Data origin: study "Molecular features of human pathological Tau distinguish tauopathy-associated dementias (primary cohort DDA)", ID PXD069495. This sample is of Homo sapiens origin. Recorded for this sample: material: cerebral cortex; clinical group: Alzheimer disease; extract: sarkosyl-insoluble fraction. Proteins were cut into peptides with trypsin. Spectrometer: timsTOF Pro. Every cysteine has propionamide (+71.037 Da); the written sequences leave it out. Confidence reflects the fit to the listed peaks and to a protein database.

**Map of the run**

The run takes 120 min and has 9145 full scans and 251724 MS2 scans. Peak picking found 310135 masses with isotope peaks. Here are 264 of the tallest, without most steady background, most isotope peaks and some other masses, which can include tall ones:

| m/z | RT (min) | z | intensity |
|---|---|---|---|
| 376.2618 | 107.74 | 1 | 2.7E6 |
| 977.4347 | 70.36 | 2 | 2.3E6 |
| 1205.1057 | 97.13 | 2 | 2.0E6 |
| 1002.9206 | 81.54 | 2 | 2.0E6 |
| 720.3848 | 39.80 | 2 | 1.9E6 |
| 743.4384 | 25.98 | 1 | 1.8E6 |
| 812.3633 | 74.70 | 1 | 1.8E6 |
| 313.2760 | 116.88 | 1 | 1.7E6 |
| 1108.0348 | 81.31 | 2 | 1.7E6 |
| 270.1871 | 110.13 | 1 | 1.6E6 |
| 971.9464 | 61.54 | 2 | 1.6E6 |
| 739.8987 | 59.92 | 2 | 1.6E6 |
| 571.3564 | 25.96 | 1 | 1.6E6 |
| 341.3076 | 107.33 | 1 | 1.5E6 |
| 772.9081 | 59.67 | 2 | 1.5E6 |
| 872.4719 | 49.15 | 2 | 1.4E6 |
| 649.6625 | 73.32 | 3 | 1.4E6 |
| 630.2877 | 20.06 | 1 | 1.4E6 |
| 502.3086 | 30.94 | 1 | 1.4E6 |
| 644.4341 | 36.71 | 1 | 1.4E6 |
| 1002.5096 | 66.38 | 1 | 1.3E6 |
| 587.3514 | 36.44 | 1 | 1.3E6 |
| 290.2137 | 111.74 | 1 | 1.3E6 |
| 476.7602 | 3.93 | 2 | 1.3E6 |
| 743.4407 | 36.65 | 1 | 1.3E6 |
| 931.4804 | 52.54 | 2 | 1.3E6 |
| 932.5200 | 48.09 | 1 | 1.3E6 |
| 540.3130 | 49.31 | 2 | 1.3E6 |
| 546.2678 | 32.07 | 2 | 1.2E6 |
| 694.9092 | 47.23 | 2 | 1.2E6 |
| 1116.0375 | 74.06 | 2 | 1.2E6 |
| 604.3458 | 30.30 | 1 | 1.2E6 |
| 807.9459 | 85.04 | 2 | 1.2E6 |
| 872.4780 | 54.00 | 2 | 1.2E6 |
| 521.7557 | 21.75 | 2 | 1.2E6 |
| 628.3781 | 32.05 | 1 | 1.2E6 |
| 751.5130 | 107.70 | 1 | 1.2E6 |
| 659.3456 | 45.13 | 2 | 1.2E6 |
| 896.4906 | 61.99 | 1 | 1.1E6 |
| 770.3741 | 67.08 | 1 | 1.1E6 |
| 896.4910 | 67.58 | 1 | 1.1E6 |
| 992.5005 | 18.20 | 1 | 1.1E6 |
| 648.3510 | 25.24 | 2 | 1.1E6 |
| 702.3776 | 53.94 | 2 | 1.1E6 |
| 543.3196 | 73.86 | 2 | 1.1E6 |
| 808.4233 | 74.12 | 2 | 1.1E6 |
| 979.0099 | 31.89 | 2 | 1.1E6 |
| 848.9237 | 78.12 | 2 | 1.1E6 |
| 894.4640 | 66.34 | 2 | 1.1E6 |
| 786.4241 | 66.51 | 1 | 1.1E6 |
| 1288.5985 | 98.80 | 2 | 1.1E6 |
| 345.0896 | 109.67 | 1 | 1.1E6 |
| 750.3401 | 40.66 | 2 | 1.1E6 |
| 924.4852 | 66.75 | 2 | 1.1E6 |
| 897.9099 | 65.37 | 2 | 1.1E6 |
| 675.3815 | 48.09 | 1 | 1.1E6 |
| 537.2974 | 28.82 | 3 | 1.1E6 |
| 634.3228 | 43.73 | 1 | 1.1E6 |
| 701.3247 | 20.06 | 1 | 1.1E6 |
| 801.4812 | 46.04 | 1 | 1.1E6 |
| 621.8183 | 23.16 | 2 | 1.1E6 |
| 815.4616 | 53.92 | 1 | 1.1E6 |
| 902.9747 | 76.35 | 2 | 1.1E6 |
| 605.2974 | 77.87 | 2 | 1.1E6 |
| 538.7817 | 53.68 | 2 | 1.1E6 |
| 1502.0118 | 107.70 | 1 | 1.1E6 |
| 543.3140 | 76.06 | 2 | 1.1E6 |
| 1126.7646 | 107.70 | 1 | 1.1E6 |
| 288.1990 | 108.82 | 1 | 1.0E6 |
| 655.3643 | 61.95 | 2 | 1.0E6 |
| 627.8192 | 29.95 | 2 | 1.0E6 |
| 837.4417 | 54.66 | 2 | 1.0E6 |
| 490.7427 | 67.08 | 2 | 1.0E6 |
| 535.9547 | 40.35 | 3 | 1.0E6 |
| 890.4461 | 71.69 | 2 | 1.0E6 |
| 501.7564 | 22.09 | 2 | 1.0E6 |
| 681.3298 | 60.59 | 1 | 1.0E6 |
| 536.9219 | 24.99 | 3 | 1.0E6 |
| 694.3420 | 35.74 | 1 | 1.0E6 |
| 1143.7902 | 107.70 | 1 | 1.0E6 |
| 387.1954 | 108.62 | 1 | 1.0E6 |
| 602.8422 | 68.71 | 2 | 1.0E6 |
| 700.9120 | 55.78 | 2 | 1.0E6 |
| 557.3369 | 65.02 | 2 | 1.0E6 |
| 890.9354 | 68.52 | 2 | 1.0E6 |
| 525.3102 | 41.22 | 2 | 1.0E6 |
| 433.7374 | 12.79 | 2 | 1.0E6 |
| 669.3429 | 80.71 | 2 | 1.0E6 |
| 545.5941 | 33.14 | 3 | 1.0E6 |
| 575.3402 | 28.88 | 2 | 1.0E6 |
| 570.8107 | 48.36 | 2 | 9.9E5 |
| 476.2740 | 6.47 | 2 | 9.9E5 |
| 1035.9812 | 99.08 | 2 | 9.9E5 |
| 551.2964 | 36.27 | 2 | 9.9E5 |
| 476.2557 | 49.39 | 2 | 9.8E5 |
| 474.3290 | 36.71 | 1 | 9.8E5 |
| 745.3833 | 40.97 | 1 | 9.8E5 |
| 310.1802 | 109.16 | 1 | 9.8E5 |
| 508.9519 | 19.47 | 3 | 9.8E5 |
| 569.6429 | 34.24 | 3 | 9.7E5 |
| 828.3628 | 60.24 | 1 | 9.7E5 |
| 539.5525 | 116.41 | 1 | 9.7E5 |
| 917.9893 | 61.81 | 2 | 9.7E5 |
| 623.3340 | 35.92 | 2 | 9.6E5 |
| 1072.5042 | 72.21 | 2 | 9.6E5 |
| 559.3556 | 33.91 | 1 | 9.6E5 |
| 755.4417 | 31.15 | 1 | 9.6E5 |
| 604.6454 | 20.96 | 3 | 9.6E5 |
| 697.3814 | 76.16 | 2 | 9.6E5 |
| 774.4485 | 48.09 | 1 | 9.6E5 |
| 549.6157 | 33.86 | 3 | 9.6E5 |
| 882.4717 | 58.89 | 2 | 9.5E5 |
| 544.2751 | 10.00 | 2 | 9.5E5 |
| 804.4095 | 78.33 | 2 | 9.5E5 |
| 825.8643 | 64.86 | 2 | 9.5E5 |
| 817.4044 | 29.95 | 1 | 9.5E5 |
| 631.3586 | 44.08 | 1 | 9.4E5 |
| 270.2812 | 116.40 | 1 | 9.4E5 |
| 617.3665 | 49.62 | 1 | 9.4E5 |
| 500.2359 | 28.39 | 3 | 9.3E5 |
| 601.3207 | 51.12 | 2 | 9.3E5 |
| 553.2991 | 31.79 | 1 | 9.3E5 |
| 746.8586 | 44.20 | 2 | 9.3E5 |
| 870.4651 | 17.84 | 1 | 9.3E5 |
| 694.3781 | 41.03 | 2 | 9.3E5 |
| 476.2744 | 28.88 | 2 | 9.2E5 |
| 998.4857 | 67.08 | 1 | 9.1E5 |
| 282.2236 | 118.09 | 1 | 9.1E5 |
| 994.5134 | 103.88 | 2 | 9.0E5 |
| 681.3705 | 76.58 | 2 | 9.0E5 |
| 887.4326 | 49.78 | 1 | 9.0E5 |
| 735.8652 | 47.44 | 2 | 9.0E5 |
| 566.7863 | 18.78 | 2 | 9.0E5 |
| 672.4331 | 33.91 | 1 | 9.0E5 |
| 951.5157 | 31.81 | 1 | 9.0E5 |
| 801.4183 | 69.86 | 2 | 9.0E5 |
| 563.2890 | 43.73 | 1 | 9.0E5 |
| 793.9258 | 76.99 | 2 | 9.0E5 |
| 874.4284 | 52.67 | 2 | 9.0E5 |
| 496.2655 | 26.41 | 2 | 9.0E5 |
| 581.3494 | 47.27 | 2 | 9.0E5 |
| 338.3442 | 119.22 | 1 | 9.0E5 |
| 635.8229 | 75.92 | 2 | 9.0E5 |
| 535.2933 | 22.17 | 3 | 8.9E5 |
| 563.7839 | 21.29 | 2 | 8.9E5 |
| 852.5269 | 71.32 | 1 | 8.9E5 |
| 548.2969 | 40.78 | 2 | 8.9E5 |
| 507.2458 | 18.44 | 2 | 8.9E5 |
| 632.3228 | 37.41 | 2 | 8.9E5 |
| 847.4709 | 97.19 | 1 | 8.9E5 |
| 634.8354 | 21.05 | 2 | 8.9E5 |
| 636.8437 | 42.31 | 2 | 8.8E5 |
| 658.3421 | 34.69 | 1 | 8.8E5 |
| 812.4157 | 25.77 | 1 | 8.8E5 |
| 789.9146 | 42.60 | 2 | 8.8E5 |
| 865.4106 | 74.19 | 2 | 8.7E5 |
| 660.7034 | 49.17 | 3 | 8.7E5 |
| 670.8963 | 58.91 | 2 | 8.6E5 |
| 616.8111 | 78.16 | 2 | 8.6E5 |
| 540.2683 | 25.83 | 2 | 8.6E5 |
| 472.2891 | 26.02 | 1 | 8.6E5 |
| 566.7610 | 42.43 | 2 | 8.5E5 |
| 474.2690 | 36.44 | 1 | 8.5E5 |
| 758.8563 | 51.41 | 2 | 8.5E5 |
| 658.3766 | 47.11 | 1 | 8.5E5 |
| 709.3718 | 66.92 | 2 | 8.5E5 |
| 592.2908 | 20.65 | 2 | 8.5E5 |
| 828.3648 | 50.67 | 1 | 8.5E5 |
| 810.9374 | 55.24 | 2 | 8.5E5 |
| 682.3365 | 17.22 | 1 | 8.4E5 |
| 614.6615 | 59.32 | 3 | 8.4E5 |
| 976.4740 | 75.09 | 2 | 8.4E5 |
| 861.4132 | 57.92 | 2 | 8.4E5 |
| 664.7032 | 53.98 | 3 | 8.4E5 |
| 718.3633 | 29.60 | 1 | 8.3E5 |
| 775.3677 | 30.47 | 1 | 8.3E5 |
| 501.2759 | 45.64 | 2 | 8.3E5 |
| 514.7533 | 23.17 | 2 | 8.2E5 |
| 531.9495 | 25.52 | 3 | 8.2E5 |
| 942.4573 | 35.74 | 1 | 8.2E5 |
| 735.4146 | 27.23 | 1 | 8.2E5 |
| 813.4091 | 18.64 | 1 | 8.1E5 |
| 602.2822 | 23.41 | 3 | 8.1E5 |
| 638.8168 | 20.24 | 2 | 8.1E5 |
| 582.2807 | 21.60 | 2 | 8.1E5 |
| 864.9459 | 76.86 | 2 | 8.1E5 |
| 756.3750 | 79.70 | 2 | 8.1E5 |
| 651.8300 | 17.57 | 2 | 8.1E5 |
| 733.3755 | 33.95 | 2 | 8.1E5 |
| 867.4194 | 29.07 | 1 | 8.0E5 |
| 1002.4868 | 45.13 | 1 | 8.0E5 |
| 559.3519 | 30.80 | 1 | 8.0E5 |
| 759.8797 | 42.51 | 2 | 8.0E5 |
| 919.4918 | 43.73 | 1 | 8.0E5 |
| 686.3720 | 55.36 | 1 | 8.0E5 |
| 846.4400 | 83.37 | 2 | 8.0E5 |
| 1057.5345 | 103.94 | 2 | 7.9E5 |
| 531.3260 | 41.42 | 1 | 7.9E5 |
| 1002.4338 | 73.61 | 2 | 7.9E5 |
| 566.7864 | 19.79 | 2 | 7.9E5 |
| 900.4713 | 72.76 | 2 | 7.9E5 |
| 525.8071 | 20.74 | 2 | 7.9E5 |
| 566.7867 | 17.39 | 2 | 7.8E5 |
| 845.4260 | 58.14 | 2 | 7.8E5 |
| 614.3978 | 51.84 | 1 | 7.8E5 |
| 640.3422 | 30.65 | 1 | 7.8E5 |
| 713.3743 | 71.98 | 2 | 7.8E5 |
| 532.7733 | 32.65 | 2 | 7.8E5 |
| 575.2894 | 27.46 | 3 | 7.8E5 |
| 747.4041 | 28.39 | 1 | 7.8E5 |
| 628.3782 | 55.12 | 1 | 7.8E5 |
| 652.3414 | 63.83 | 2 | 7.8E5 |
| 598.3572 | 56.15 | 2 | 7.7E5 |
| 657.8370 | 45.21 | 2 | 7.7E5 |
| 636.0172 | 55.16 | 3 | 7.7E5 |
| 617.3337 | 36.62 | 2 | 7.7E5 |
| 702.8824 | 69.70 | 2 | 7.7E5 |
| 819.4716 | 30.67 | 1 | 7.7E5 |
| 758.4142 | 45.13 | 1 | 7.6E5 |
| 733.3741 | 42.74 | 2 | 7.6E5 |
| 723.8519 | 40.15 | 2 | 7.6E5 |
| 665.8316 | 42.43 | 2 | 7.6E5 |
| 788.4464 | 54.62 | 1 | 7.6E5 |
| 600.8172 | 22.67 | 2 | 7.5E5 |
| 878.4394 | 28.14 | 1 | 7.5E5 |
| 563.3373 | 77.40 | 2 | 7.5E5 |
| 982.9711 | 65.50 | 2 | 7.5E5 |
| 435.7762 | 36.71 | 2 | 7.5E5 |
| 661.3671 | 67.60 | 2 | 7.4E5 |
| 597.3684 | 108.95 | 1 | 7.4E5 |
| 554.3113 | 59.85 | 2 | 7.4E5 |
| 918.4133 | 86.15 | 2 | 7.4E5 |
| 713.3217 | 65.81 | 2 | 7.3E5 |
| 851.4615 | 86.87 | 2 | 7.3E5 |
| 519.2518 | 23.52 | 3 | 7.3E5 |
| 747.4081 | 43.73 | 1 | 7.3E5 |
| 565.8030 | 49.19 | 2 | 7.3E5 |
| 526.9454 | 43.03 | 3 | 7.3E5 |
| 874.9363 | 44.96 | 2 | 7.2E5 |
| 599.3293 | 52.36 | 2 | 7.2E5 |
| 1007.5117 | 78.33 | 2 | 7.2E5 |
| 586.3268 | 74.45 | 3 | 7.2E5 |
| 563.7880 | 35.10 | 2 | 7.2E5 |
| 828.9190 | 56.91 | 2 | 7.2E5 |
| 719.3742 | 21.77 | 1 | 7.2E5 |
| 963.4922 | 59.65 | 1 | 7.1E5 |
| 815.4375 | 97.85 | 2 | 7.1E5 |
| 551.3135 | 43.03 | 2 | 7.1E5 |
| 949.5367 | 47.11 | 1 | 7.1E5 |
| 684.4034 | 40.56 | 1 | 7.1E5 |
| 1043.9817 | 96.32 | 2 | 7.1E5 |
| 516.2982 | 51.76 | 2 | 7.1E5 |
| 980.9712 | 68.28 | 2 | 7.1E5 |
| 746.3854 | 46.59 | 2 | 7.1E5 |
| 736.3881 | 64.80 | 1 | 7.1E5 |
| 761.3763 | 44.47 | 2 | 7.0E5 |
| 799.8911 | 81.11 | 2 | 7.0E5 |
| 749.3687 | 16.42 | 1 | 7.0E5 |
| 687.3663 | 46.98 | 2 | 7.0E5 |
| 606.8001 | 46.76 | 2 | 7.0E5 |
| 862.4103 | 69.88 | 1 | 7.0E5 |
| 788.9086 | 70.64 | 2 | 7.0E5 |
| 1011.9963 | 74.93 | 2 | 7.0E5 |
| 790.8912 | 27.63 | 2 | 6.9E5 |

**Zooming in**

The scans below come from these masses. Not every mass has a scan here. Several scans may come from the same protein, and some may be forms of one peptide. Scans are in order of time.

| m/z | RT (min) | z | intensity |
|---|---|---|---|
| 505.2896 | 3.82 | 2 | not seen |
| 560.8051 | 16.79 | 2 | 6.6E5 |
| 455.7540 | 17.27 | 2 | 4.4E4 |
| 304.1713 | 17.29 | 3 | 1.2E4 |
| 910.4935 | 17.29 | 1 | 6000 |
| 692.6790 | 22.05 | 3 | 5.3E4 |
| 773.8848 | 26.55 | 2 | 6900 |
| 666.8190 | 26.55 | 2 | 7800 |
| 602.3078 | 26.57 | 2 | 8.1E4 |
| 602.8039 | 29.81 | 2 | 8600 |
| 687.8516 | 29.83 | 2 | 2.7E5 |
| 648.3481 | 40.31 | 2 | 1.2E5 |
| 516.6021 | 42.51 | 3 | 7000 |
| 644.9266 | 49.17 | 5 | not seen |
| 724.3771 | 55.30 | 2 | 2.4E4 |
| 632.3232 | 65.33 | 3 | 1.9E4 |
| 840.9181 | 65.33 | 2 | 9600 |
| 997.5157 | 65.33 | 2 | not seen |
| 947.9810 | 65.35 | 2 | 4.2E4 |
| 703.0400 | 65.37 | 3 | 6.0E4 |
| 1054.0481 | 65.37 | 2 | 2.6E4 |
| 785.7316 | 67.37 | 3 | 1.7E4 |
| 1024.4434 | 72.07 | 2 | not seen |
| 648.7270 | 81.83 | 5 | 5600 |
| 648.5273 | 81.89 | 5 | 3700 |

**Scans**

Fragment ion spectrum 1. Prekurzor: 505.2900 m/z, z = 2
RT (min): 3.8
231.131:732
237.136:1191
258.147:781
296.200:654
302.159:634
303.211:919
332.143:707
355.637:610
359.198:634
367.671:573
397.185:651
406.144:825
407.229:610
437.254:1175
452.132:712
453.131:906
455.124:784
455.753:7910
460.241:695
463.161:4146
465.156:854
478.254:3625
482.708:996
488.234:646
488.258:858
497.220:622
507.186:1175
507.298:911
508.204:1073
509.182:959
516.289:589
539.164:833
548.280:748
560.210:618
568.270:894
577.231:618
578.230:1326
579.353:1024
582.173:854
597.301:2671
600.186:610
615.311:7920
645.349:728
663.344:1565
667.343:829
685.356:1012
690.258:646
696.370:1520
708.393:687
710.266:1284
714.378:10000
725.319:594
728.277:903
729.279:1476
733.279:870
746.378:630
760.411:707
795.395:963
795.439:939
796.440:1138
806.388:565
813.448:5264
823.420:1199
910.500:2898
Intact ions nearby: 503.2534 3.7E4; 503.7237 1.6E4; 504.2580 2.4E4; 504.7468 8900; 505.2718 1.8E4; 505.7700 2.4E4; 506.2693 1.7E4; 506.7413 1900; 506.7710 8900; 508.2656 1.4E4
Peak annotations:
478.25 y4
615.31 y5
714.38 y6
813.45 y7
407.23 y7(2+)
910.50 y8
455.75 y8(2+)
296.20 b3
231.13 y2-NH3
359.20 y3-H2O
460.24 y4-H2O
597.30 y5-H2O
696.37 y6-H2O
795.44 y7-H2O
237.14 int(VH)
437.25 int(VVHT)
663.34 int(PVVHTE)
Peptide call: VPVVHTETK (high, 99%)
Protein: Band 4.1-like protein 3 (EPB41L3, Q9Y2J2)

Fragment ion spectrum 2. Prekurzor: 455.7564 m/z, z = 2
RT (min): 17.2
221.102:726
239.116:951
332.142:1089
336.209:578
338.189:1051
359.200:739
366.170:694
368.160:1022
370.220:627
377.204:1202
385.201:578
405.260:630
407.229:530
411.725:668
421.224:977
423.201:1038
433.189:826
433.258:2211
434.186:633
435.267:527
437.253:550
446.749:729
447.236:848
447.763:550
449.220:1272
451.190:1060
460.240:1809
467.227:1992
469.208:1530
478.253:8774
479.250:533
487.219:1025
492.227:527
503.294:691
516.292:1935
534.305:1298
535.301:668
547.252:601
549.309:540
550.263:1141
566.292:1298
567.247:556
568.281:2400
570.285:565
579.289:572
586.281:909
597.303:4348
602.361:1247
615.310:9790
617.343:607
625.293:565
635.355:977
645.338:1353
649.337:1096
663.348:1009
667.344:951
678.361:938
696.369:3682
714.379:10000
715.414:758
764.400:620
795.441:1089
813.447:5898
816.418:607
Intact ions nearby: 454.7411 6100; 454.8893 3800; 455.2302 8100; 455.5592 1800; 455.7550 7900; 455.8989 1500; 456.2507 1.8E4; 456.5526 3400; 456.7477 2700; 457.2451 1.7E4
Compared with scan 1, the neutral mass is about 99.07 Da lighter. Shared peaks include scan 1's y4, y5, y6, y7 and y7(2+).
Peak annotations:
377.20 y3
478.25 y4
615.31 y5
714.38 y6
813.45 y7
407.23 y7(2+)
433.26 b4
534.31 b5
663.35 b6
764.40 b7
460.24 y4-H2O
597.30 y5-H2O
696.37 y6-H2O
795.44 y7-H2O
516.29 b5-H2O
645.34 b6-H2O
405.26 a4
635.36 a6
446.75 prec-H2O(2+)
447.24 prec-NH3(2+)
221.10 int(HT-H2O)
239.12 int(HT)
368.16 int(HTE)
437.25 int(VVHT)
467.23 int(VHTE)
469.21 int(HTET)
Peptide call: PVVHTETK (high, 99%)
Protein: Band 4.1-like protein 3 (EPB41L3, Q9Y2J2)

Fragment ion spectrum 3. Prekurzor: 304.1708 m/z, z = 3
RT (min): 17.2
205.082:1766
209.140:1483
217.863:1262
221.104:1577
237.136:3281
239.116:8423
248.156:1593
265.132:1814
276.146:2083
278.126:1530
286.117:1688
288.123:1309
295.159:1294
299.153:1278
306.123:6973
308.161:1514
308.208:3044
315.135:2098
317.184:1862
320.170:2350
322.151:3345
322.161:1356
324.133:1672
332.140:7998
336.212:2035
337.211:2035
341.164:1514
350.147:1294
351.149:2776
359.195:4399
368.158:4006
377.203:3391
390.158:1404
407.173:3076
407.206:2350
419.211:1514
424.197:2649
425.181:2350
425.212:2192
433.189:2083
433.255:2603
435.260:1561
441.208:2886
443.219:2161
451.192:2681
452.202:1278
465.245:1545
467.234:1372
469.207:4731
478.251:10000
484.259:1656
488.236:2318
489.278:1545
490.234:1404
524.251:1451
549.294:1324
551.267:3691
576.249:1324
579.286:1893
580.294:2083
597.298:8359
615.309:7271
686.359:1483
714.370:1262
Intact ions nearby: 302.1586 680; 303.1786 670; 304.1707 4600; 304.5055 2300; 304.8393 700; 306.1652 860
The same neutral mass as scan 2, in a different charge state and at about the same time. Recurring here: scan 2's b4, y3, y4, y5 and y6.
Peak annotations:
248.16 y2
377.20 y3
478.25 y4
615.31 y5
308.16 y5(2+)
714.37 y6
433.26 b4
359.20 y3-H2O
597.30 y5-H2O
299.15 y5-H2O(2+)
350.15 int(HTE-H2O)
368.16 int(HTE)
469.21 int(HTET)
Peptide call: PVVHTETK (high, 98%)
Protein: Band 4.1-like protein 3 (EPB41L3, Q9Y2J2)

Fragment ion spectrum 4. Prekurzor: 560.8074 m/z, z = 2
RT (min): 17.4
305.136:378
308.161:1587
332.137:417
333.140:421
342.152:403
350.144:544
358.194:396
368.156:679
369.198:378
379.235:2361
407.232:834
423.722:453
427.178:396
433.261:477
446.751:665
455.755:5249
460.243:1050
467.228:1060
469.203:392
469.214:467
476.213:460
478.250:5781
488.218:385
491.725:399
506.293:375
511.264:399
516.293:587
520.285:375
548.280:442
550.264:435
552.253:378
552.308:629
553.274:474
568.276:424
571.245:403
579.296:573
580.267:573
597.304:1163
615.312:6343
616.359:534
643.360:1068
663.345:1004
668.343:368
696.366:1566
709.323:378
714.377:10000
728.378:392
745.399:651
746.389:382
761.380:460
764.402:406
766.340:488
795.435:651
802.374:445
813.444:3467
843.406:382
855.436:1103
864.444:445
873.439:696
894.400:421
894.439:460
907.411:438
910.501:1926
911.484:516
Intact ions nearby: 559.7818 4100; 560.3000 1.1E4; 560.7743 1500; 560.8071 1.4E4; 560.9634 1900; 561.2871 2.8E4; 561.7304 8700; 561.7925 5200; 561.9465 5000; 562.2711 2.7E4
Relative to scan 1, this peptide measures about 111.03 Da heavier. The peaks in common include that scan's y4, y5, y6, y7, y8 and y8(2+). Moved by the same mass: scan 1's b3 to 407.23 (b4 here).
Peak annotations:
478.25 y4
615.31 y5
714.38 y6
813.44 y7
910.50 y8
455.76 y8(2+)
308.16 b3
407.23 b4
506.29 b5
643.36 b6
873.44 b8
460.24 y4-H2O
597.30 y5-H2O
696.37 y6-H2O
795.44 y7-H2O
446.75 y8-H2O(2+)
855.44 b8-H2O
379.24 a4
350.14 int(HTE-H2O)
368.16 int(HTE)
467.23 int(VHTE)
469.20 int(HTET)
663.35 int(PVVHTE)
Peptide call: [-18.0106]-EVPVVHTETK (medium, 75%)
Protein: Band 4.1-like protein 3 (EPB41L3, Q9Y2J2), if the peptide is right

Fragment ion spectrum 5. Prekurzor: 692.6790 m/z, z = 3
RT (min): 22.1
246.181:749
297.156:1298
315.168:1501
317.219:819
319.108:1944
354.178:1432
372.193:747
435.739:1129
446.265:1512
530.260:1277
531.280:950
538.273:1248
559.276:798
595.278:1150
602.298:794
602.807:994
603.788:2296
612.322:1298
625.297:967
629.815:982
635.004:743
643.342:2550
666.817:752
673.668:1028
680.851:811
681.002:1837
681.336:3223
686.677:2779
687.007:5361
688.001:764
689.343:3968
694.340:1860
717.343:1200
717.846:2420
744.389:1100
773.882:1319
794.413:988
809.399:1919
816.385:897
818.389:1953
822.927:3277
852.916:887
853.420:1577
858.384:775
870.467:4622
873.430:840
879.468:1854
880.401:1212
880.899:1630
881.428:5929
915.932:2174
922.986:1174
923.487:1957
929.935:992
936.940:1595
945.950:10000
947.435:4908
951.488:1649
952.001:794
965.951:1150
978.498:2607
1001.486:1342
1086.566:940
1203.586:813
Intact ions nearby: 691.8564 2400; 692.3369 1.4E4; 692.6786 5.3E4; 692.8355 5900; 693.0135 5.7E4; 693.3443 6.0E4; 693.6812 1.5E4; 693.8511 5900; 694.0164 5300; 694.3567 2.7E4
Peak annotations:
317.22 y3
446.27 y4
689.34 y7
818.39 y8
947.44 y9
538.27 y10(2+)
1203.59 y12
602.30 y12(2+)
666.82 y13(2+)
717.34 y14(2+)
773.88 y15(2+)
809.40 y16(2+)
852.92 y17(2+)
881.43 y18(2+)
945.95 y19(2+)
673.67 y20(3+)
315.17 b3
372.19 b4
530.26 b6
643.34 b7
744.39 b8
873.43 b9
1001.49 b11
629.82 b13(2+)
694.34 b14(2+)
880.40 b18(2+)
929.94 b19(2+)
936.94 y19-H2O(2+)
297.16 b3-H2O
354.18 b4-H2O
686.68 prec-H2O(3+)
687.01 prec-NH3(3+)
853.42 y17(2+) iso1
880.90 b18(2+) iso1
Peptide call: GKEGSALTEGAKEEGGEEVAK (high, 99%)
Protein: Band 4.1-like protein 3 (EPB41L3, Q9Y2J2)

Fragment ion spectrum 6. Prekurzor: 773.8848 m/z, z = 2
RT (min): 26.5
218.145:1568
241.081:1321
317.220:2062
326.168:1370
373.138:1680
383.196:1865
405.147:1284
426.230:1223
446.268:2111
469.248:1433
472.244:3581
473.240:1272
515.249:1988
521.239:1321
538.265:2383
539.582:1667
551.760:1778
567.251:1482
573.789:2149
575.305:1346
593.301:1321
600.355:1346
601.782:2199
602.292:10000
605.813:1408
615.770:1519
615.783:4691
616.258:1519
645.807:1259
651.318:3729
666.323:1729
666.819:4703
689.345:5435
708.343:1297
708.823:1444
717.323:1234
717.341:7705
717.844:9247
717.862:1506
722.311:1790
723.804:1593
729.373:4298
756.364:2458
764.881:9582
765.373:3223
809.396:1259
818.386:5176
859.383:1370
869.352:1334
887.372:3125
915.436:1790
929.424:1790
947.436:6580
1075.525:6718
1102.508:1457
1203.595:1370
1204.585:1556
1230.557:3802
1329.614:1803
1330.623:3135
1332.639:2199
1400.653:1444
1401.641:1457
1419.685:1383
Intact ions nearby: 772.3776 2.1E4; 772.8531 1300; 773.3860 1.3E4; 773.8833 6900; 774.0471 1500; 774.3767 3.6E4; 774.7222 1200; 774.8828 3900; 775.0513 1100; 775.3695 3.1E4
Against scan 5, this peptide measures about 529.26 Da lighter. Recurring here: scan 5's y7, y8, y9, y10(2+), y12, y12(2+), y13(2+) and y14(2+). Moved by the same mass, divided by the ion's charge: scan 5's b18(2+) to 615.78 (b12(2+) here).
Peak annotations:
317.22 y3
446.27 y4
575.31 y5
689.35 y7
818.39 y8
947.44 y9
1075.53 y10
538.27 y10(2+)
573.79 y11(2+)
1203.60 y12
602.29 y12(2+)
1332.64 y13
666.82 y13(2+)
717.34 y14(2+)
472.24 b5
729.37 b7
915.44 b9
1230.56 b12
615.78 b12(2+)
1329.61 b13
1400.65 b14
929.42 y9-H2O
593.30 y12-H2O(2+)
708.34 y14-H2O(2+)
708.82 y14-NH3(2+)
326.17 b3-H2O
383.20 b4-H2O
764.88 prec-H2O(2+)
765.37 prec-NH3(2+)
373.14 int(EEGG)
717.84 y14(2+) iso1
Peptide call: LTEGAKEEGGEEVAK (high, 99%)
Protein: Band 4.1-like protein 3 (EPB41L3, Q9Y2J2)

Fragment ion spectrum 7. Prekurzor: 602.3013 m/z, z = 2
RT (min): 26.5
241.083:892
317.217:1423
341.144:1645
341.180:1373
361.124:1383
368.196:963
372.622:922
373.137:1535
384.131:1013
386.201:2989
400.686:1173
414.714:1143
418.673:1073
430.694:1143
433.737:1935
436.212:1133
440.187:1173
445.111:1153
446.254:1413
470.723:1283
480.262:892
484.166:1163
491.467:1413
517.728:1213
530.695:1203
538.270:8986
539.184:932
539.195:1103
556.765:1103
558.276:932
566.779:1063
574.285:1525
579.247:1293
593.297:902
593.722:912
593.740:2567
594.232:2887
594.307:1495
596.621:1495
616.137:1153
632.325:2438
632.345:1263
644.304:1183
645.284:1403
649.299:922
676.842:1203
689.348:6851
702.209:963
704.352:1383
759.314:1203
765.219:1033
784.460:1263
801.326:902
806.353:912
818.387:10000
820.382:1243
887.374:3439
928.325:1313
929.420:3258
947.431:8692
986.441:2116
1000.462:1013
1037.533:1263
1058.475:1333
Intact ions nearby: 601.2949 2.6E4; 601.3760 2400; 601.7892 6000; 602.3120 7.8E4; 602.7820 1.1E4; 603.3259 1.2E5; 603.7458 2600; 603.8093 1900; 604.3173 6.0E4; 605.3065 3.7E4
Against scan 6, this peptide measures about 343.17 Da lighter. The peaks in common include that scan's y3, y7, y8, y9 and y10(2+). Shifted by that mass: scan 6's b7 to 386.20 (b4 here), b12 to 887.37 (b9 here), b13 to 986.44 (b10 here).
Peak annotations:
317.22 y3
446.25 y4
632.33 y6
689.35 y7
818.39 y8
947.43 y9
538.27 y10(2+)
386.20 b4
887.37 b9
986.44 b10
558.28 y5-NH3
400.69 y8-H2O(2+)
929.42 y9-H2O
368.20 b4-H2O
593.30 prec-H2O(2+)
373.14 int(EEGG)
Peptide call: GAKEEGGEEVAK (high, 99%)
Protein: Band 4.1-like protein 3 (EPB41L3, Q9Y2J2)

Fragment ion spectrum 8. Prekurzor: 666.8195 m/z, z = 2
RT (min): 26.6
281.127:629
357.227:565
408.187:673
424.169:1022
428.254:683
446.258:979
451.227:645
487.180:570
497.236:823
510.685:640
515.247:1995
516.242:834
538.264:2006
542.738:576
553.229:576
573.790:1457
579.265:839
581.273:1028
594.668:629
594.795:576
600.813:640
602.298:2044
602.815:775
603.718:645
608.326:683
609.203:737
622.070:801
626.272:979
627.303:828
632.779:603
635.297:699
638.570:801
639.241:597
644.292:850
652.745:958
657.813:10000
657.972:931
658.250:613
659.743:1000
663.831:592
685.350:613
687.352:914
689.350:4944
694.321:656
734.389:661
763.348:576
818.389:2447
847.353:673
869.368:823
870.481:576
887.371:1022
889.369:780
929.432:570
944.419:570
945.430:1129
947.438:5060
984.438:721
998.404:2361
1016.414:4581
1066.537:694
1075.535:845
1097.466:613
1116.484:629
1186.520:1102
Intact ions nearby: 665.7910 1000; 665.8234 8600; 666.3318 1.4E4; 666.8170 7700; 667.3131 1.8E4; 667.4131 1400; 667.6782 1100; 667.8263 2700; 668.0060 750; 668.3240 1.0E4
Compared with scan 7, this peptide measures about 129.04 Da heavier. The two peak together, so the shorter may have broken off the longer in the ion source. Shared peaks include that scan's y4, y7, y8, y9 and y10(2+). Shifted by that mass: scan 7's b4 to 515.25 (b5 here), b9 to 1016.41 (b10 here).
Peak annotations:
446.26 y4
689.35 y7
818.39 y8
947.44 y9
1075.54 y10
538.26 y10(2+)
573.79 y11(2+)
602.30 y12(2+)
515.25 b5
644.29 b6
887.37 b9
1016.41 b10
1186.52 b12
428.25 y4-H2O
929.43 y9-H2O
497.24 b5-H2O
626.27 b6-H2O
869.37 b9-H2O
998.40 b10-H2O
1097.47 b11-H2O
657.81 prec-H2O(2+)
Peptide call: EGAKEEGGEEVAK (high, 99%)
Protein: Band 4.1-like protein 3 (EPB41L3, Q9Y2J2)

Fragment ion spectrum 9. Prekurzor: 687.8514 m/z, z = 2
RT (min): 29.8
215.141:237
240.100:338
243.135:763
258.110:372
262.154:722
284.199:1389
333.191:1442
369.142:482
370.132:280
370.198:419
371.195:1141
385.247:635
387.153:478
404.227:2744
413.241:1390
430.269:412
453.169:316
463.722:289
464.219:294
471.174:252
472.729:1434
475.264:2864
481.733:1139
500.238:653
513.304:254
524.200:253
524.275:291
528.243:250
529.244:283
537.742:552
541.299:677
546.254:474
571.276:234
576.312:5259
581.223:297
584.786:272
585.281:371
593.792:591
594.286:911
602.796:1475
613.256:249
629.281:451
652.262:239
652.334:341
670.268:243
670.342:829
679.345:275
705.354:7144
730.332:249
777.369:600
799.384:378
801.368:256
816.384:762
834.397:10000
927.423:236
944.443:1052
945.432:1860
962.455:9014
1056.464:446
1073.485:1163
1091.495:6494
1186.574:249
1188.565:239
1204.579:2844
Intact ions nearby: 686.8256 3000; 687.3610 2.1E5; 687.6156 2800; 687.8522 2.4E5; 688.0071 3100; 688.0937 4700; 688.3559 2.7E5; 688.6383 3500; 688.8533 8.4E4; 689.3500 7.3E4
Peak annotations:
262.15 y2
333.19 y3
404.23 y4
475.26 y5
576.31 y6
705.35 y7
834.40 y8
962.46 y9
481.73 y9(2+)
1091.50 y10
546.25 y10(2+)
1204.58 y11
602.80 y11(2+)
652.33 y12(2+)
284.20 b3
413.24 b4
541.30 b5
670.34 b6
799.38 b7
816.38 y8-H2O
944.44 y9-H2O
945.43 y9-NH3
472.73 y9-H2O(2+)
1073.49 y10-H2O
537.74 y10-NH3(2+)
1186.57 y11-H2O
593.79 y11-H2O(2+)
594.29 y11-NH3(2+)
524.28 b5-NH3
385.25 a4
513.30 a5
215.14 int(LE-CO)
240.10 int(EQ-H2O)
243.14 int(LE)
258.11 int(EQ)
369.14 int(EQE-H2O)
371.20 int(LEQ)
387.15 int(EQE)
500.24 int(LEQE)
Peptide call: AVLEQEETAAASR (high, 99%)
Protein: Band 4.1-like protein 3 (EPB41L3, Q9Y2J2)

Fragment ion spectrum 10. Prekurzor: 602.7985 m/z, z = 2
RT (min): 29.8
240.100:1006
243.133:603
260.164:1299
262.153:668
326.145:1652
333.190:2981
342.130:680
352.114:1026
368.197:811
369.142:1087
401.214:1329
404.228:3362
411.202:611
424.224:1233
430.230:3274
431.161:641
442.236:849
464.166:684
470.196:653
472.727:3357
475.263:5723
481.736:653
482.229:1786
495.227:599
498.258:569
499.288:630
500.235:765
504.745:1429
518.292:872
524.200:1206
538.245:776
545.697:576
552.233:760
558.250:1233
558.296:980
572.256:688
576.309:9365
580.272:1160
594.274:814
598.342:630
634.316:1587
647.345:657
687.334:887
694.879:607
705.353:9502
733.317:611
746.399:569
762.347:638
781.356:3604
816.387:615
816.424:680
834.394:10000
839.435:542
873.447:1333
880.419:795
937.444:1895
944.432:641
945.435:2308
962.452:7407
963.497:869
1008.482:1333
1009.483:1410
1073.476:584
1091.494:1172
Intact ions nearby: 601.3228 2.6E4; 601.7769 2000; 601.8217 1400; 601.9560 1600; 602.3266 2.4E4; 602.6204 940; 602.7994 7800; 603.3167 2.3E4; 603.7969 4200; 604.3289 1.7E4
Relative to scan 9, this peptide measures about 170.11 Da lighter. The peaks in common include scan 9's y4, y5, y6, y7, y8, y9, y9(2+) and y10. Shifted by that mass: scan 9's b4 to 243.13 (b2 here), b6 to 500.24 (b4 here).
Peak annotations:
262.15 y2
333.19 y3
404.23 y4
475.26 y5
576.31 y6
705.35 y7
834.39 y8
962.45 y9
481.74 y9(2+)
1091.49 y10
243.13 b2
500.24 b4
558.30 y6-H2O
687.33 y7-H2O
816.39 y8-H2O
944.43 y9-H2O
945.44 y9-NH3
472.73 y9-H2O(2+)
1073.48 y10-H2O
482.23 b4-H2O
594.27 prec-NH3(2+)
Peptide call: LEQEETAAASR (high, 99%)
Protein: Band 4.1-like protein 3 (EPB41L3, Q9Y2J2)

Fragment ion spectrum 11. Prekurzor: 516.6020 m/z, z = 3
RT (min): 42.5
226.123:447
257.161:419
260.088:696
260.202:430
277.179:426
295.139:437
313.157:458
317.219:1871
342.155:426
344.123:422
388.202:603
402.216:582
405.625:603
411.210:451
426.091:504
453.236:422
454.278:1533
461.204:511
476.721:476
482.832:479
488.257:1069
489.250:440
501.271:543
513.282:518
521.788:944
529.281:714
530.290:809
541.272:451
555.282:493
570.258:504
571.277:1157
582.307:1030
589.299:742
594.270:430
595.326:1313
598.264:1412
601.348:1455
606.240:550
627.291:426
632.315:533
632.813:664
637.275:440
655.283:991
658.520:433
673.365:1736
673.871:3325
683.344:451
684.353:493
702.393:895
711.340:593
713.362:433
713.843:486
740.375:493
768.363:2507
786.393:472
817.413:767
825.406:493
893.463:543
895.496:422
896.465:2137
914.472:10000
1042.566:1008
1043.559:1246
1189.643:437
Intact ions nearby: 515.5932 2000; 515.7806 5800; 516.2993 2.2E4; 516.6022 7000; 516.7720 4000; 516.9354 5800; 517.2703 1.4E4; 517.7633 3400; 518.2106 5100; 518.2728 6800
Peak annotations:
317.22 y3
454.28 y4
601.35 y5
702.39 y6
817.41 y7
914.47 y8
1042.57 y9
521.79 y9(2+)
1189.64 y10
595.33 y10(2+)
673.37 y12(2+)
260.09 b3
896.47 y8-H2O
513.28 y9-NH3(2+)
713.36 b7-H2O
342.16 int(FHG)
461.20 int(PDTF)
598.26 int(PDTFH)
655.28 int(PDTFHG)
Peptide call: SDGVFKPDTFHGLK (high, 99%)
Protein: Prolargin (PRELP, P51888)

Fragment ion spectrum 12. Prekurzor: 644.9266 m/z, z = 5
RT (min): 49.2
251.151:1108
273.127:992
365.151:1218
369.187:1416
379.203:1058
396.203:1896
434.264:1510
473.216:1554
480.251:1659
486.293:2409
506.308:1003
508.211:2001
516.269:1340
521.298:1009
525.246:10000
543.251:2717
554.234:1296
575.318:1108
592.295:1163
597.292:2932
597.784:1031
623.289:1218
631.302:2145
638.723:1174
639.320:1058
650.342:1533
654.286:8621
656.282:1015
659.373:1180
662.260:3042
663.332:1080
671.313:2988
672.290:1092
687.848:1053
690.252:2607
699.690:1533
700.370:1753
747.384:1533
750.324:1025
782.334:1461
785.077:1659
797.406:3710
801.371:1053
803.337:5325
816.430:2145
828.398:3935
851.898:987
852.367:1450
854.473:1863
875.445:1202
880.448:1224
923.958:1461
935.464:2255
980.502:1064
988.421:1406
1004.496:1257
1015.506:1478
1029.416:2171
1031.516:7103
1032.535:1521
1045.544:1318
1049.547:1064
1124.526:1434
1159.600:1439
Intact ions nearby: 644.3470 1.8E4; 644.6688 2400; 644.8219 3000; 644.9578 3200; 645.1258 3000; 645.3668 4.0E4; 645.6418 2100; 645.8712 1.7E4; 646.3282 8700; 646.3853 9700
Peak annotations: no assignments
Peptide call: no reliable match

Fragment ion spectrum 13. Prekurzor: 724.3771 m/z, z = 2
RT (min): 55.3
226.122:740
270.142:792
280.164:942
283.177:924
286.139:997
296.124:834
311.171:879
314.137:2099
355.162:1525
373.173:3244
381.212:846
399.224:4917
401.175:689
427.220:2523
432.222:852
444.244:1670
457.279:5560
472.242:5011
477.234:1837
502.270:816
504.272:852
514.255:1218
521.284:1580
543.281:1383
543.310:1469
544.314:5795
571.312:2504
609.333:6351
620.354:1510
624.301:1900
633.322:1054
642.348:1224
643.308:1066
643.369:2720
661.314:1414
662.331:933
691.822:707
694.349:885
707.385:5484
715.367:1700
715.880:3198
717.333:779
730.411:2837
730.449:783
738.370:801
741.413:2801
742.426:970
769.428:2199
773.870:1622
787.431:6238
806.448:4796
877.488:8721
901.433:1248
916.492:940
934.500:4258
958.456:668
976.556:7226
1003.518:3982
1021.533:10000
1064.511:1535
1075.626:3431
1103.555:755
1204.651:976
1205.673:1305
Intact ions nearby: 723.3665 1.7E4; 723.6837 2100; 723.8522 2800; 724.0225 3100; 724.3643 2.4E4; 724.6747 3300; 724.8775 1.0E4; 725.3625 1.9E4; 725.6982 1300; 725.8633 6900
Peak annotations:
457.28 y5
544.31 y6
643.37 y7
730.41 y8
787.43 y9
934.50 y10
1021.53 y11
609.33 y13(2+)
314.14 b3
427.22 b4
514.26 b5
661.31 b6
769.43 y9-H2O
916.49 y10-H2O
1003.52 y11-H2O
502.27 y11-H2O(2+)
296.12 b3-H2O
643.31 b6-H2O
286.14 a3
399.22 a4
633.32 a6
715.37 prec-H2O(2+)
311.17 int(PGGV)
Peptide call: TET[-18.0106]ISFGSVSPGGVK (low, 60%); T[-18.0106]ETISFGSVSPGGVK (very low, 20%); TE[-18.0106]TISFGSVSPGGVK (very low, 10%)
The site of the modification is ambiguous.
Protein: Band 4.1-like protein 3 (EPB41L3, Q9Y2J2)

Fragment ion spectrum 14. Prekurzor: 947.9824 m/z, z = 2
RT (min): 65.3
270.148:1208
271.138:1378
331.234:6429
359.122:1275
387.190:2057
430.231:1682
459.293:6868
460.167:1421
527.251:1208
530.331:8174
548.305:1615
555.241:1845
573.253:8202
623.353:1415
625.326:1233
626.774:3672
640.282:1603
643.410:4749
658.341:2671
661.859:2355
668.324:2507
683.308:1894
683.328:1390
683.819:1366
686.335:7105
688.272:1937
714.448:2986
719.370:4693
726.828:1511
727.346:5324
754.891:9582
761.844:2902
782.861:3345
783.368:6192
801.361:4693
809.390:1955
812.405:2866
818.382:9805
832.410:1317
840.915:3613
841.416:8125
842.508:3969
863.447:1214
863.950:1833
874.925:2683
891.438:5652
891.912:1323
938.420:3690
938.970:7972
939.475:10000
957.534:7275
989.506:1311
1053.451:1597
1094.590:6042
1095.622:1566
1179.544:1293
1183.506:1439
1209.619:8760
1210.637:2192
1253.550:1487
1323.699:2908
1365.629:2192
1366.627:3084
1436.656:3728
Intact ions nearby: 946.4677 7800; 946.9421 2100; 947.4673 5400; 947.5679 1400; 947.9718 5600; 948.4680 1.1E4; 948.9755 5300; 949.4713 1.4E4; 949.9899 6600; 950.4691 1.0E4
Peak annotations:
331.23 y3
459.29 y4
530.33 y5
643.41 y6
714.45 y7
842.51 y8
957.53 y9
1094.59 y10
1209.62 y11
661.86 y12(2+)
719.37 y13(2+)
754.89 y14(2+)
812.41 y15(2+)
840.92 y16(2+)
891.44 y17(2+)
387.19 b4
573.25 b6
686.34 b7
801.36 b8
938.42 b9
1053.45 b10
626.77 b12(2+)
1365.63 b13
683.31 b13(2+)
1436.66 b14
782.86 b15(2+)
818.38 b16(2+)
874.93 b17(2+)
832.41 y16-NH3(2+)
555.24 b6-H2O
668.32 b7-H2O
809.39 b16-H2O(2+)
658.34 a7
938.97 prec-H2O(2+)
939.48 prec-NH3(2+)
271.14 int(AQA)
359.12 int(GDAD)
783.37 b15(2+) iso1
1366.63 b13 iso1
Peptide call: ITGDADIDHDQALAQAIK (high, 99%)
Protein: Band 4.1-like protein 3 (EPB41L3, Q9Y2J2)

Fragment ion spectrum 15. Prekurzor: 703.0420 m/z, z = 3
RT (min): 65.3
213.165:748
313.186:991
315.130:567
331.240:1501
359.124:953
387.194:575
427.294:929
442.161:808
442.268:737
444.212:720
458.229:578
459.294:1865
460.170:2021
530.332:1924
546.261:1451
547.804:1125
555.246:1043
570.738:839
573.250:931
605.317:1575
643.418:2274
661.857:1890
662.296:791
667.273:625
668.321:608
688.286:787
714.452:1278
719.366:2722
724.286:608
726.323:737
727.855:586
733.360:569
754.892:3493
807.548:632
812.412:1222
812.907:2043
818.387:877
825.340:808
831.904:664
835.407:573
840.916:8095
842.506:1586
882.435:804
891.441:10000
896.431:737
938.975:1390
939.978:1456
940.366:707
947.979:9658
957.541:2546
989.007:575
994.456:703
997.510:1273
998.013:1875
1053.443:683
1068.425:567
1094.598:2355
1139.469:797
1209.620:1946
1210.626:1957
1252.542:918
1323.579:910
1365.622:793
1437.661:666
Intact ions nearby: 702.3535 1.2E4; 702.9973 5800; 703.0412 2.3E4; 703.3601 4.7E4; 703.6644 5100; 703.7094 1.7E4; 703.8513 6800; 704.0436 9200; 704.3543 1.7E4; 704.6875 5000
Against scan 14, this peptide measures about 212.15 Da heavier. The two peak together, so the shorter may have broken off the longer in the ion source. The peaks in common include that scan's y10, y11, y12(2+), y13(2+), y14(2+), y15(2+), y16(2+) and y17(2+).
Peak annotations:
331.24 y3
459.29 y4
530.33 y5
643.42 y6
714.45 y7
842.51 y8
957.54 y9
1094.60 y10
547.80 y10(2+)
1209.62 y11
605.32 y11(2+)
661.86 y12(2+)
719.37 y13(2+)
754.89 y14(2+)
812.41 y15(2+)
840.92 y16(2+)
891.44 y17(2+)
947.98 y18(2+)
997.51 y19(2+)
427.29 b4
442.27 y4-NH3
831.90 y16-H2O(2+)
882.44 y17-H2O(2+)
938.98 y18-H2O(2+)
989.01 y19-NH3(2+)
313.19 int(QAL)
315.13 int(DQA)
812.91 y15(2+) iso1
998.01 y19(2+) iso1
1210.63 y11 iso1
Peptide call: IVITGDADIDHDQALAQAIK (high, 99%)
Protein: Band 4.1-like protein 3 (EPB41L3, Q9Y2J2)

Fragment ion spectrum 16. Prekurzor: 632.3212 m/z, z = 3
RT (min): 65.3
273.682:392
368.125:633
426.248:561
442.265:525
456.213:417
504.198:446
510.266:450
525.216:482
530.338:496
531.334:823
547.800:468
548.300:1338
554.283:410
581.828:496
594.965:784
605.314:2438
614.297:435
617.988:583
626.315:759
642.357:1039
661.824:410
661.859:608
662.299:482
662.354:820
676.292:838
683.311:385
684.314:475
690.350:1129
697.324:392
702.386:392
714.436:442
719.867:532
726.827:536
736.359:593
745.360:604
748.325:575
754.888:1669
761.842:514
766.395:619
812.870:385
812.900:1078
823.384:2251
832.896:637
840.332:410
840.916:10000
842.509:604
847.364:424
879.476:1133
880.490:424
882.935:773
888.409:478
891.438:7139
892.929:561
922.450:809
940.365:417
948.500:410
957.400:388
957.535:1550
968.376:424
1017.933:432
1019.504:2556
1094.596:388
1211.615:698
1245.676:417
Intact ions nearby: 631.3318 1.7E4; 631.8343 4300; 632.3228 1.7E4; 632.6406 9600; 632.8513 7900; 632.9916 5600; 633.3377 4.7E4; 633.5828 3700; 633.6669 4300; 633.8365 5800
Same neutral mass as scan 14, in a different charge state and at about the same time. The peaks in common include scan 14's b13(2+), y8, y9, y10, y12(2+), y14(2+), y16(2+) and y17(2+).
Peak annotations:
842.51 y8
957.54 y9
1094.60 y10
547.80 y10(2+)
605.31 y11(2+)
661.86 y12(2+)
754.89 y14(2+)
840.92 y16(2+)
891.44 y17(2+)
683.31 b13(2+)
442.27 y4-NH3
626.32 prec-H2O(3+)
Peptide call: ITGDADIDHDQALAQAIK (high, 99%)
Protein: Band 4.1-like protein 3 (EPB41L3, Q9Y2J2)

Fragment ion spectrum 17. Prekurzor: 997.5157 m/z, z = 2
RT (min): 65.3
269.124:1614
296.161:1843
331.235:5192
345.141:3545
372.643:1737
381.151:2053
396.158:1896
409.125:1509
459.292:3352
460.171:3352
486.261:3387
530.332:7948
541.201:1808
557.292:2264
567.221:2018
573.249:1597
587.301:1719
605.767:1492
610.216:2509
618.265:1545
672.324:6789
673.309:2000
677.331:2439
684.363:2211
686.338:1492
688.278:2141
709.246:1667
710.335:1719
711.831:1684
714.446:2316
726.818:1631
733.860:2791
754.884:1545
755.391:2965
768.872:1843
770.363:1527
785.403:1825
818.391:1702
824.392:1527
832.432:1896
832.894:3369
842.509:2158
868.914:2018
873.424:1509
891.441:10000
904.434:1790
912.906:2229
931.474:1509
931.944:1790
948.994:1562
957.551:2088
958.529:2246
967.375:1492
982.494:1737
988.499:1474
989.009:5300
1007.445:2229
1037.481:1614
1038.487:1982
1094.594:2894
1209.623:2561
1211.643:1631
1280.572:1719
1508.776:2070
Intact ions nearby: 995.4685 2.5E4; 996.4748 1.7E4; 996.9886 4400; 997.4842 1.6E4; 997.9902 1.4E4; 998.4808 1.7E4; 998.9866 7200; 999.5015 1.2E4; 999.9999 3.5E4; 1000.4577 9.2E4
Compared with scan 14, the neutral mass is about 99.07 Da heavier. Shared peaks include that scan's y5, y7, y8, y9, y10, y11, y14(2+) and y17(2+). Shifted by that mass: scan 14's b4 to 486.26 (b5 here), b6 to 672.32 (b7 here), b7 to 785.40 (b8 here), b9 to 1037.48 (b10 here).
Peak annotations:
331.24 y3
459.29 y4
530.33 y5
714.45 y7
842.51 y8
957.55 y9
1094.59 y10
1209.62 y11
1508.78 y14
754.88 y14(2+)
891.44 y17(2+)
486.26 b5
557.29 b6
672.32 b7
785.40 b8
1037.48 b10
1280.57 b12
988.50 prec-H2O(2+)
989.01 prec-NH3(2+)
345.14 int(TGDA)
381.15 int(HDQ)
1038.49 b10 iso1
Peptide call: VITGDADIDHDQALAQAIK (high, 99%)
Protein: Band 4.1-like protein 3 (EPB41L3, Q9Y2J2)

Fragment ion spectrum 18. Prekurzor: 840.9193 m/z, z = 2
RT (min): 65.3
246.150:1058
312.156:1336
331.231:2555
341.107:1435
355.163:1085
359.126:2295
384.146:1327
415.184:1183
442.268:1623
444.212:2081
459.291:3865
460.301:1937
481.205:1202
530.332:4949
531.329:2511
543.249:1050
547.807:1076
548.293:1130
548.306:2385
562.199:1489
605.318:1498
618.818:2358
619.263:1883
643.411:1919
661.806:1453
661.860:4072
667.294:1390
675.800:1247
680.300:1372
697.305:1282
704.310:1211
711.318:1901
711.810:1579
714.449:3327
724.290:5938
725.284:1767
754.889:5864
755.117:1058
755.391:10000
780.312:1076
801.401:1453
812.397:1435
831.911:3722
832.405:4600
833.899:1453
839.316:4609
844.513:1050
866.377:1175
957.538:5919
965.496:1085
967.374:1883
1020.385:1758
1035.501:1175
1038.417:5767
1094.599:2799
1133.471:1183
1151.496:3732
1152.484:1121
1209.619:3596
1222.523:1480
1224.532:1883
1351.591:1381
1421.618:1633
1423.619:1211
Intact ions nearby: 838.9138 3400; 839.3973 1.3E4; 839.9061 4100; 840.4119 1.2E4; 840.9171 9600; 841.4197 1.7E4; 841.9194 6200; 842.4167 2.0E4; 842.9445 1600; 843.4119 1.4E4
Relative to scan 16, this peptide measures about 214.12 Da lighter. The two peak together, so the shorter may have broken off the longer in the ion source. Shared peaks include scan 16's y9, y10, y10(2+), y11(2+), y12(2+) and y14(2+).
Peak annotations:
331.23 y3
459.29 y4
530.33 y5
643.41 y6
714.45 y7
957.54 y9
1094.60 y10
547.81 y10(2+)
1209.62 y11
605.32 y11(2+)
661.86 y12(2+)
754.89 y14(2+)
812.40 y15(2+)
359.13 b4
724.29 b7
839.32 b8
967.37 b9
1038.42 b10
1151.50 b11
1222.52 b12
675.80 b13(2+)
1421.62 b14
711.32 b14(2+)
442.27 y4-NH3
341.11 b4-H2O
1020.39 b10-H2O
1133.47 b11-H2O
667.29 b13-NH3(2+)
831.91 prec-H2O(2+)
832.41 prec-NH3(2+)
415.18 int(DADI)
481.21 int(DIDH)
755.39 y14(2+) iso1
Peptide call: GDADIDHDQALAQAIK (high, 99%)
Protein: Band 4.1-like protein 3 (EPB41L3, Q9Y2J2)

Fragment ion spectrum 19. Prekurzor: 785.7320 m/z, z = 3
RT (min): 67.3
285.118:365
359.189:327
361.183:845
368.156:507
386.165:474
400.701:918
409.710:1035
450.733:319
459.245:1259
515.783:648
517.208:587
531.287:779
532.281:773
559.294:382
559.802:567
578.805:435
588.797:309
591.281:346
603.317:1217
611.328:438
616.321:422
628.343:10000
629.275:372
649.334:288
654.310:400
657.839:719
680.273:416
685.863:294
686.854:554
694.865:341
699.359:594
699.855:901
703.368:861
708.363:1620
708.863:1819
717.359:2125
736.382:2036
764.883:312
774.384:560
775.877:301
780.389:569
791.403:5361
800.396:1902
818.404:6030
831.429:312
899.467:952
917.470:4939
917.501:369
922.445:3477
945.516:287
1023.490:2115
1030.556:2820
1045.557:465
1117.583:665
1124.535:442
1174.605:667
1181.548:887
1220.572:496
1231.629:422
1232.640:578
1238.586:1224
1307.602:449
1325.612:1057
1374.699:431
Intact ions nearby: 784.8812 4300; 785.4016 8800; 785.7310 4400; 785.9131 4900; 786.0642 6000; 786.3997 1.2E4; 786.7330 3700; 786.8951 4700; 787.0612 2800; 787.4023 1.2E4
Peak annotations:
1124.54 y10
1181.55 y11
591.28 y11(2+)
1238.59 y12
1325.61 y13
818.40 b6
409.71 b6(2+)
917.50 b7
459.25 b7(2+)
1030.56 b8
515.78 b8(2+)
1117.58 b9
559.29 b9(2+)
1174.61 b10
1231.63 b11
616.32 b11(2+)
775.88 b14(2+)
1220.57 y12-H2O
1307.60 y13-H2O
654.31 y13-H2O(2+)
800.40 b6-H2O
400.70 b6-H2O(2+)
899.47 b7-H2O
450.73 b7-NH3(2+)
578.81 b10-H2O(2+)
1232.64 b11 iso1
Peptide call: EFYKHIVLSGGSTMYP[+15.9949]GLPSR (medium, 65%); EFYKHIVLSGGSTM[+15.9949]YPGLPSR (very low, 15%)
The site of the modification is ambiguous.
Protein: Actin-related protein 2 (ACTR2, P61160), if the peptide is right

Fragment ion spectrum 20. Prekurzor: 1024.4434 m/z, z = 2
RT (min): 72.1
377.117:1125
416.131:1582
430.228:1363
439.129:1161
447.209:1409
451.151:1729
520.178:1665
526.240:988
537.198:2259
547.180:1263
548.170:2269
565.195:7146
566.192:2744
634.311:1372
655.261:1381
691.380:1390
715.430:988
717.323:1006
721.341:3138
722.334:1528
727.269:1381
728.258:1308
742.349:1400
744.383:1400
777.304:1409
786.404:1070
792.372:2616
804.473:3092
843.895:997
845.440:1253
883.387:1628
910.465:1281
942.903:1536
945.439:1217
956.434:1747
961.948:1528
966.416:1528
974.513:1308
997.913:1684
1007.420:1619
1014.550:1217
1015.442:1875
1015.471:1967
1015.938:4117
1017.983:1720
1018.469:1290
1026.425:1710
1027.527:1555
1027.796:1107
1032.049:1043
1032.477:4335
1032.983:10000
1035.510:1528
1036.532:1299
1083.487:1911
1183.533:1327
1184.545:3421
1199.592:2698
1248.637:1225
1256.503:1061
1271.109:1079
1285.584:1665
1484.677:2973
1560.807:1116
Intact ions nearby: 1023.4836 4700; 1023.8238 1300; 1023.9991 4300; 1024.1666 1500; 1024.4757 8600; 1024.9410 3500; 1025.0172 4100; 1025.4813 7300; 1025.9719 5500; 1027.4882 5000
Peak annotations:
634.31 y5
721.34 y6
792.37 y7
1083.49 y9
1184.55 y10
1285.58 y11
742.35 y13(2+)
451.15 b4
565.20 b5
1256.50 b11
547.18 b5-H2O
548.17 b5-NH3
537.20 a5
1015.44 prec-H2O(2+)
1015.94 prec-NH3(2+)
Peptide call: STM[+15.9949]DNPTTTQYASLMHSF (fairly high, 90%)
Protein: Dynein light chain roadblock-type 1 (DYNLRB1, Q9NP97)

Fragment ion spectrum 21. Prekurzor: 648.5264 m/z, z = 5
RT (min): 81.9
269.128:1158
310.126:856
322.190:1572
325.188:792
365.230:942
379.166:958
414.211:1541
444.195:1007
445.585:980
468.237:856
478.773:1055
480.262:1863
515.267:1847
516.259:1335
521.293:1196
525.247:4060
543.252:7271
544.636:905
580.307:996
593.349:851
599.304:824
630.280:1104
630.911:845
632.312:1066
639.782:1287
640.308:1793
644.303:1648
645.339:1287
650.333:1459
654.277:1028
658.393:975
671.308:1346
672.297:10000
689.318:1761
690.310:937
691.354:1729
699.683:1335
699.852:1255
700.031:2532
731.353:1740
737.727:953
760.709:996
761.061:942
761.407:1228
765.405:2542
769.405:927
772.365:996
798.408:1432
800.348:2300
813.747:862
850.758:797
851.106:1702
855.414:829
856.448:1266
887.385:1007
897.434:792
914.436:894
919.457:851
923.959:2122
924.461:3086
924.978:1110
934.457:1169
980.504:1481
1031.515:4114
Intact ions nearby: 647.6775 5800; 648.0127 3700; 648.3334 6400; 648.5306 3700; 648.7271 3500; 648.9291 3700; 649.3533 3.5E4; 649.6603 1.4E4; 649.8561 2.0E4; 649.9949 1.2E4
Peak annotations:
521.29 y5
650.33 y6
934.46 y8
1031.52 y9
516.26 y9(2+)
580.31 y10(2+)
765.41 y13(2+)
923.96 y16(2+)
980.50 y17(2+)
699.68 y18(3+)
761.06 y20(3+)
813.75 y22(3+)
856.45 y23(3+)
414.21 b3
543.25 b4
672.30 b5
800.35 b6
887.39 b7
444.20 b7(2+)
640.31 b11(2+)
855.41 b15(2+)
699.85 y12-H2O(2+)
269.13 b2-NH3
525.25 b4-H2O
654.28 b5-H2O
731.35 b13-H2O(2+)
644.30 a5
322.19 int(AIH)
924.46 y16(2+) iso1
Peptide call: ERQEEQSAAIHISETLEQKPHFESSTVK (high, 99%)
Protein: Band 4.1-like protein 3 (EPB41L3, Q9Y2J2)

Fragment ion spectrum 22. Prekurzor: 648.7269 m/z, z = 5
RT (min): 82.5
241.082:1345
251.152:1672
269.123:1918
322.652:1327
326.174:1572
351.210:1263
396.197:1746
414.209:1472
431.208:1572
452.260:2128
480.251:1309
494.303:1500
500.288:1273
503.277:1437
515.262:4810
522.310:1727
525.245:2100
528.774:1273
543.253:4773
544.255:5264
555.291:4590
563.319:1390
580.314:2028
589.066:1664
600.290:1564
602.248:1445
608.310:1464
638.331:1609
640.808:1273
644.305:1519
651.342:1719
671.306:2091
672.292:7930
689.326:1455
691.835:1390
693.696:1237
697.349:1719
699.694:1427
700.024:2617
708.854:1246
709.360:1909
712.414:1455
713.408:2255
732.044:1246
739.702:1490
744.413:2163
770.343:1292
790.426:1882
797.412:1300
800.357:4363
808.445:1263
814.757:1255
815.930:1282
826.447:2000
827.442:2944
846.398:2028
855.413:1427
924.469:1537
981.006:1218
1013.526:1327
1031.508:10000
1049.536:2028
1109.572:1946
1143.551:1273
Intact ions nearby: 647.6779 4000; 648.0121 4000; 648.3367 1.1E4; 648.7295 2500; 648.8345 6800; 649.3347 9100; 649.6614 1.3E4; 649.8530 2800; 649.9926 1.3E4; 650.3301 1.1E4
Peak annotations:
797.41 y7
1031.51 y9
580.31 y10(2+)
708.85 y12(2+)
815.93 y14(2+)
699.69 y18(3+)
414.21 b3
543.25 b4
672.29 b5
800.36 b6
855.41 b15(2+)
608.31 b16(3+)
503.28 y5-H2O
269.12 b2-NH3
396.20 b3-H2O
525.25 b4-H2O
846.40 b15-H2O(2+)
515.26 a4
644.31 a5
544.26 b4 iso1
700.02 y18(3+) iso1
709.36 y12(2+) iso1
Peptide call: ERQEEQSAAIHISETLEQKPHFESSTVK via the M+1 peak (low, 45%); ERQEEQSAAIHISETLEQ[+0.9840]KPHFESSTVK (low, 40%)
The 1 Da shift has two readings: isotope or deamidation.
Protein: Band 4.1-like protein 3 (EPB41L3, Q9Y2J2)

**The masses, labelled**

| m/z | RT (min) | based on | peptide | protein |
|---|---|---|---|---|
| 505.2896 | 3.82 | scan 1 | VPVVHTETK | EPB41L3 |
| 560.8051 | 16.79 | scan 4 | [-18.0106]-EVPVVHTETK (uncertain) | EPB41L3, if the peptide is right |
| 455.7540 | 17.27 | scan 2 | PVVHTETK | EPB41L3 |
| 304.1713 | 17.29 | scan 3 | PVVHTETK | EPB41L3 |
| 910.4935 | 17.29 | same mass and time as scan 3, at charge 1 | PVVHTETK | EPB41L3 |
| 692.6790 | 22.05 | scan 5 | GKEGSALTEGAKEEGGEEVAK | EPB41L3 |
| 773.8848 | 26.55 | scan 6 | LTEGAKEEGGEEVAK | EPB41L3 |
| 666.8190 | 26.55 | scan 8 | EGAKEEGGEEVAK | EPB41L3 |
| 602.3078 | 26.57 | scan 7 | GAKEEGGEEVAK | EPB41L3 |
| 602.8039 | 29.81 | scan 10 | LEQEETAAASR | EPB41L3 |
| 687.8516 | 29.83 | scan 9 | AVLEQEETAAASR | EPB41L3 |
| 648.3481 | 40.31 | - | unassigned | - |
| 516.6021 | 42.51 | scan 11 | SDGVFKPDTFHGLK | PRELP |
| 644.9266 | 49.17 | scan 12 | unassigned | - |
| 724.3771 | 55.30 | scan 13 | TET[-18.0106]ISFGSVSPGGVK (site uncertain) | EPB41L3 |
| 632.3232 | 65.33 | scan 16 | ITGDADIDHDQALAQAIK | EPB41L3 |
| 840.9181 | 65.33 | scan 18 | GDADIDHDQALAQAIK | EPB41L3 |
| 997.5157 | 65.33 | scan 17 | VITGDADIDHDQALAQAIK | EPB41L3 |
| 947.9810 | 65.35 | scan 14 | ITGDADIDHDQALAQAIK | EPB41L3 |
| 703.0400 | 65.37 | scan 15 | IVITGDADIDHDQALAQAIK | EPB41L3 |
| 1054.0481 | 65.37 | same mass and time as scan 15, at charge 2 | IVITGDADIDHDQALAQAIK | EPB41L3 |
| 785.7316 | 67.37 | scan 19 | EFYKHIVLSGGSTMYP[+15.9949]GLPSR (uncertain) | ACTR2, if the peptide is right |
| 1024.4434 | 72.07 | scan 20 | STM[+15.9949]DNPTTTQYASLMHSF | DYNLRB1 |
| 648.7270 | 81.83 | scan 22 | ERQEEQSAAIHISETLEQKPHFESSTVK via the M+1 peak (uncertain) | EPB41L3 |
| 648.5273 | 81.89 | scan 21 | ERQEEQSAAIHISETLEQKPHFESSTVK | EPB41L3 |

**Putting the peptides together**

- Scans 1, 2, 3, 5, 6, 7, 8, 9, 10, 13, 14, 15, 16, 17, 18, 21 and 22: 14 peptides of Band 4.1-like protein 3 (EPB41L3, Q9Y2J2). These scans cover residues 891-967, 975-983 and 1039-1058 of its 1087 residues. Scan 4 may belong here too.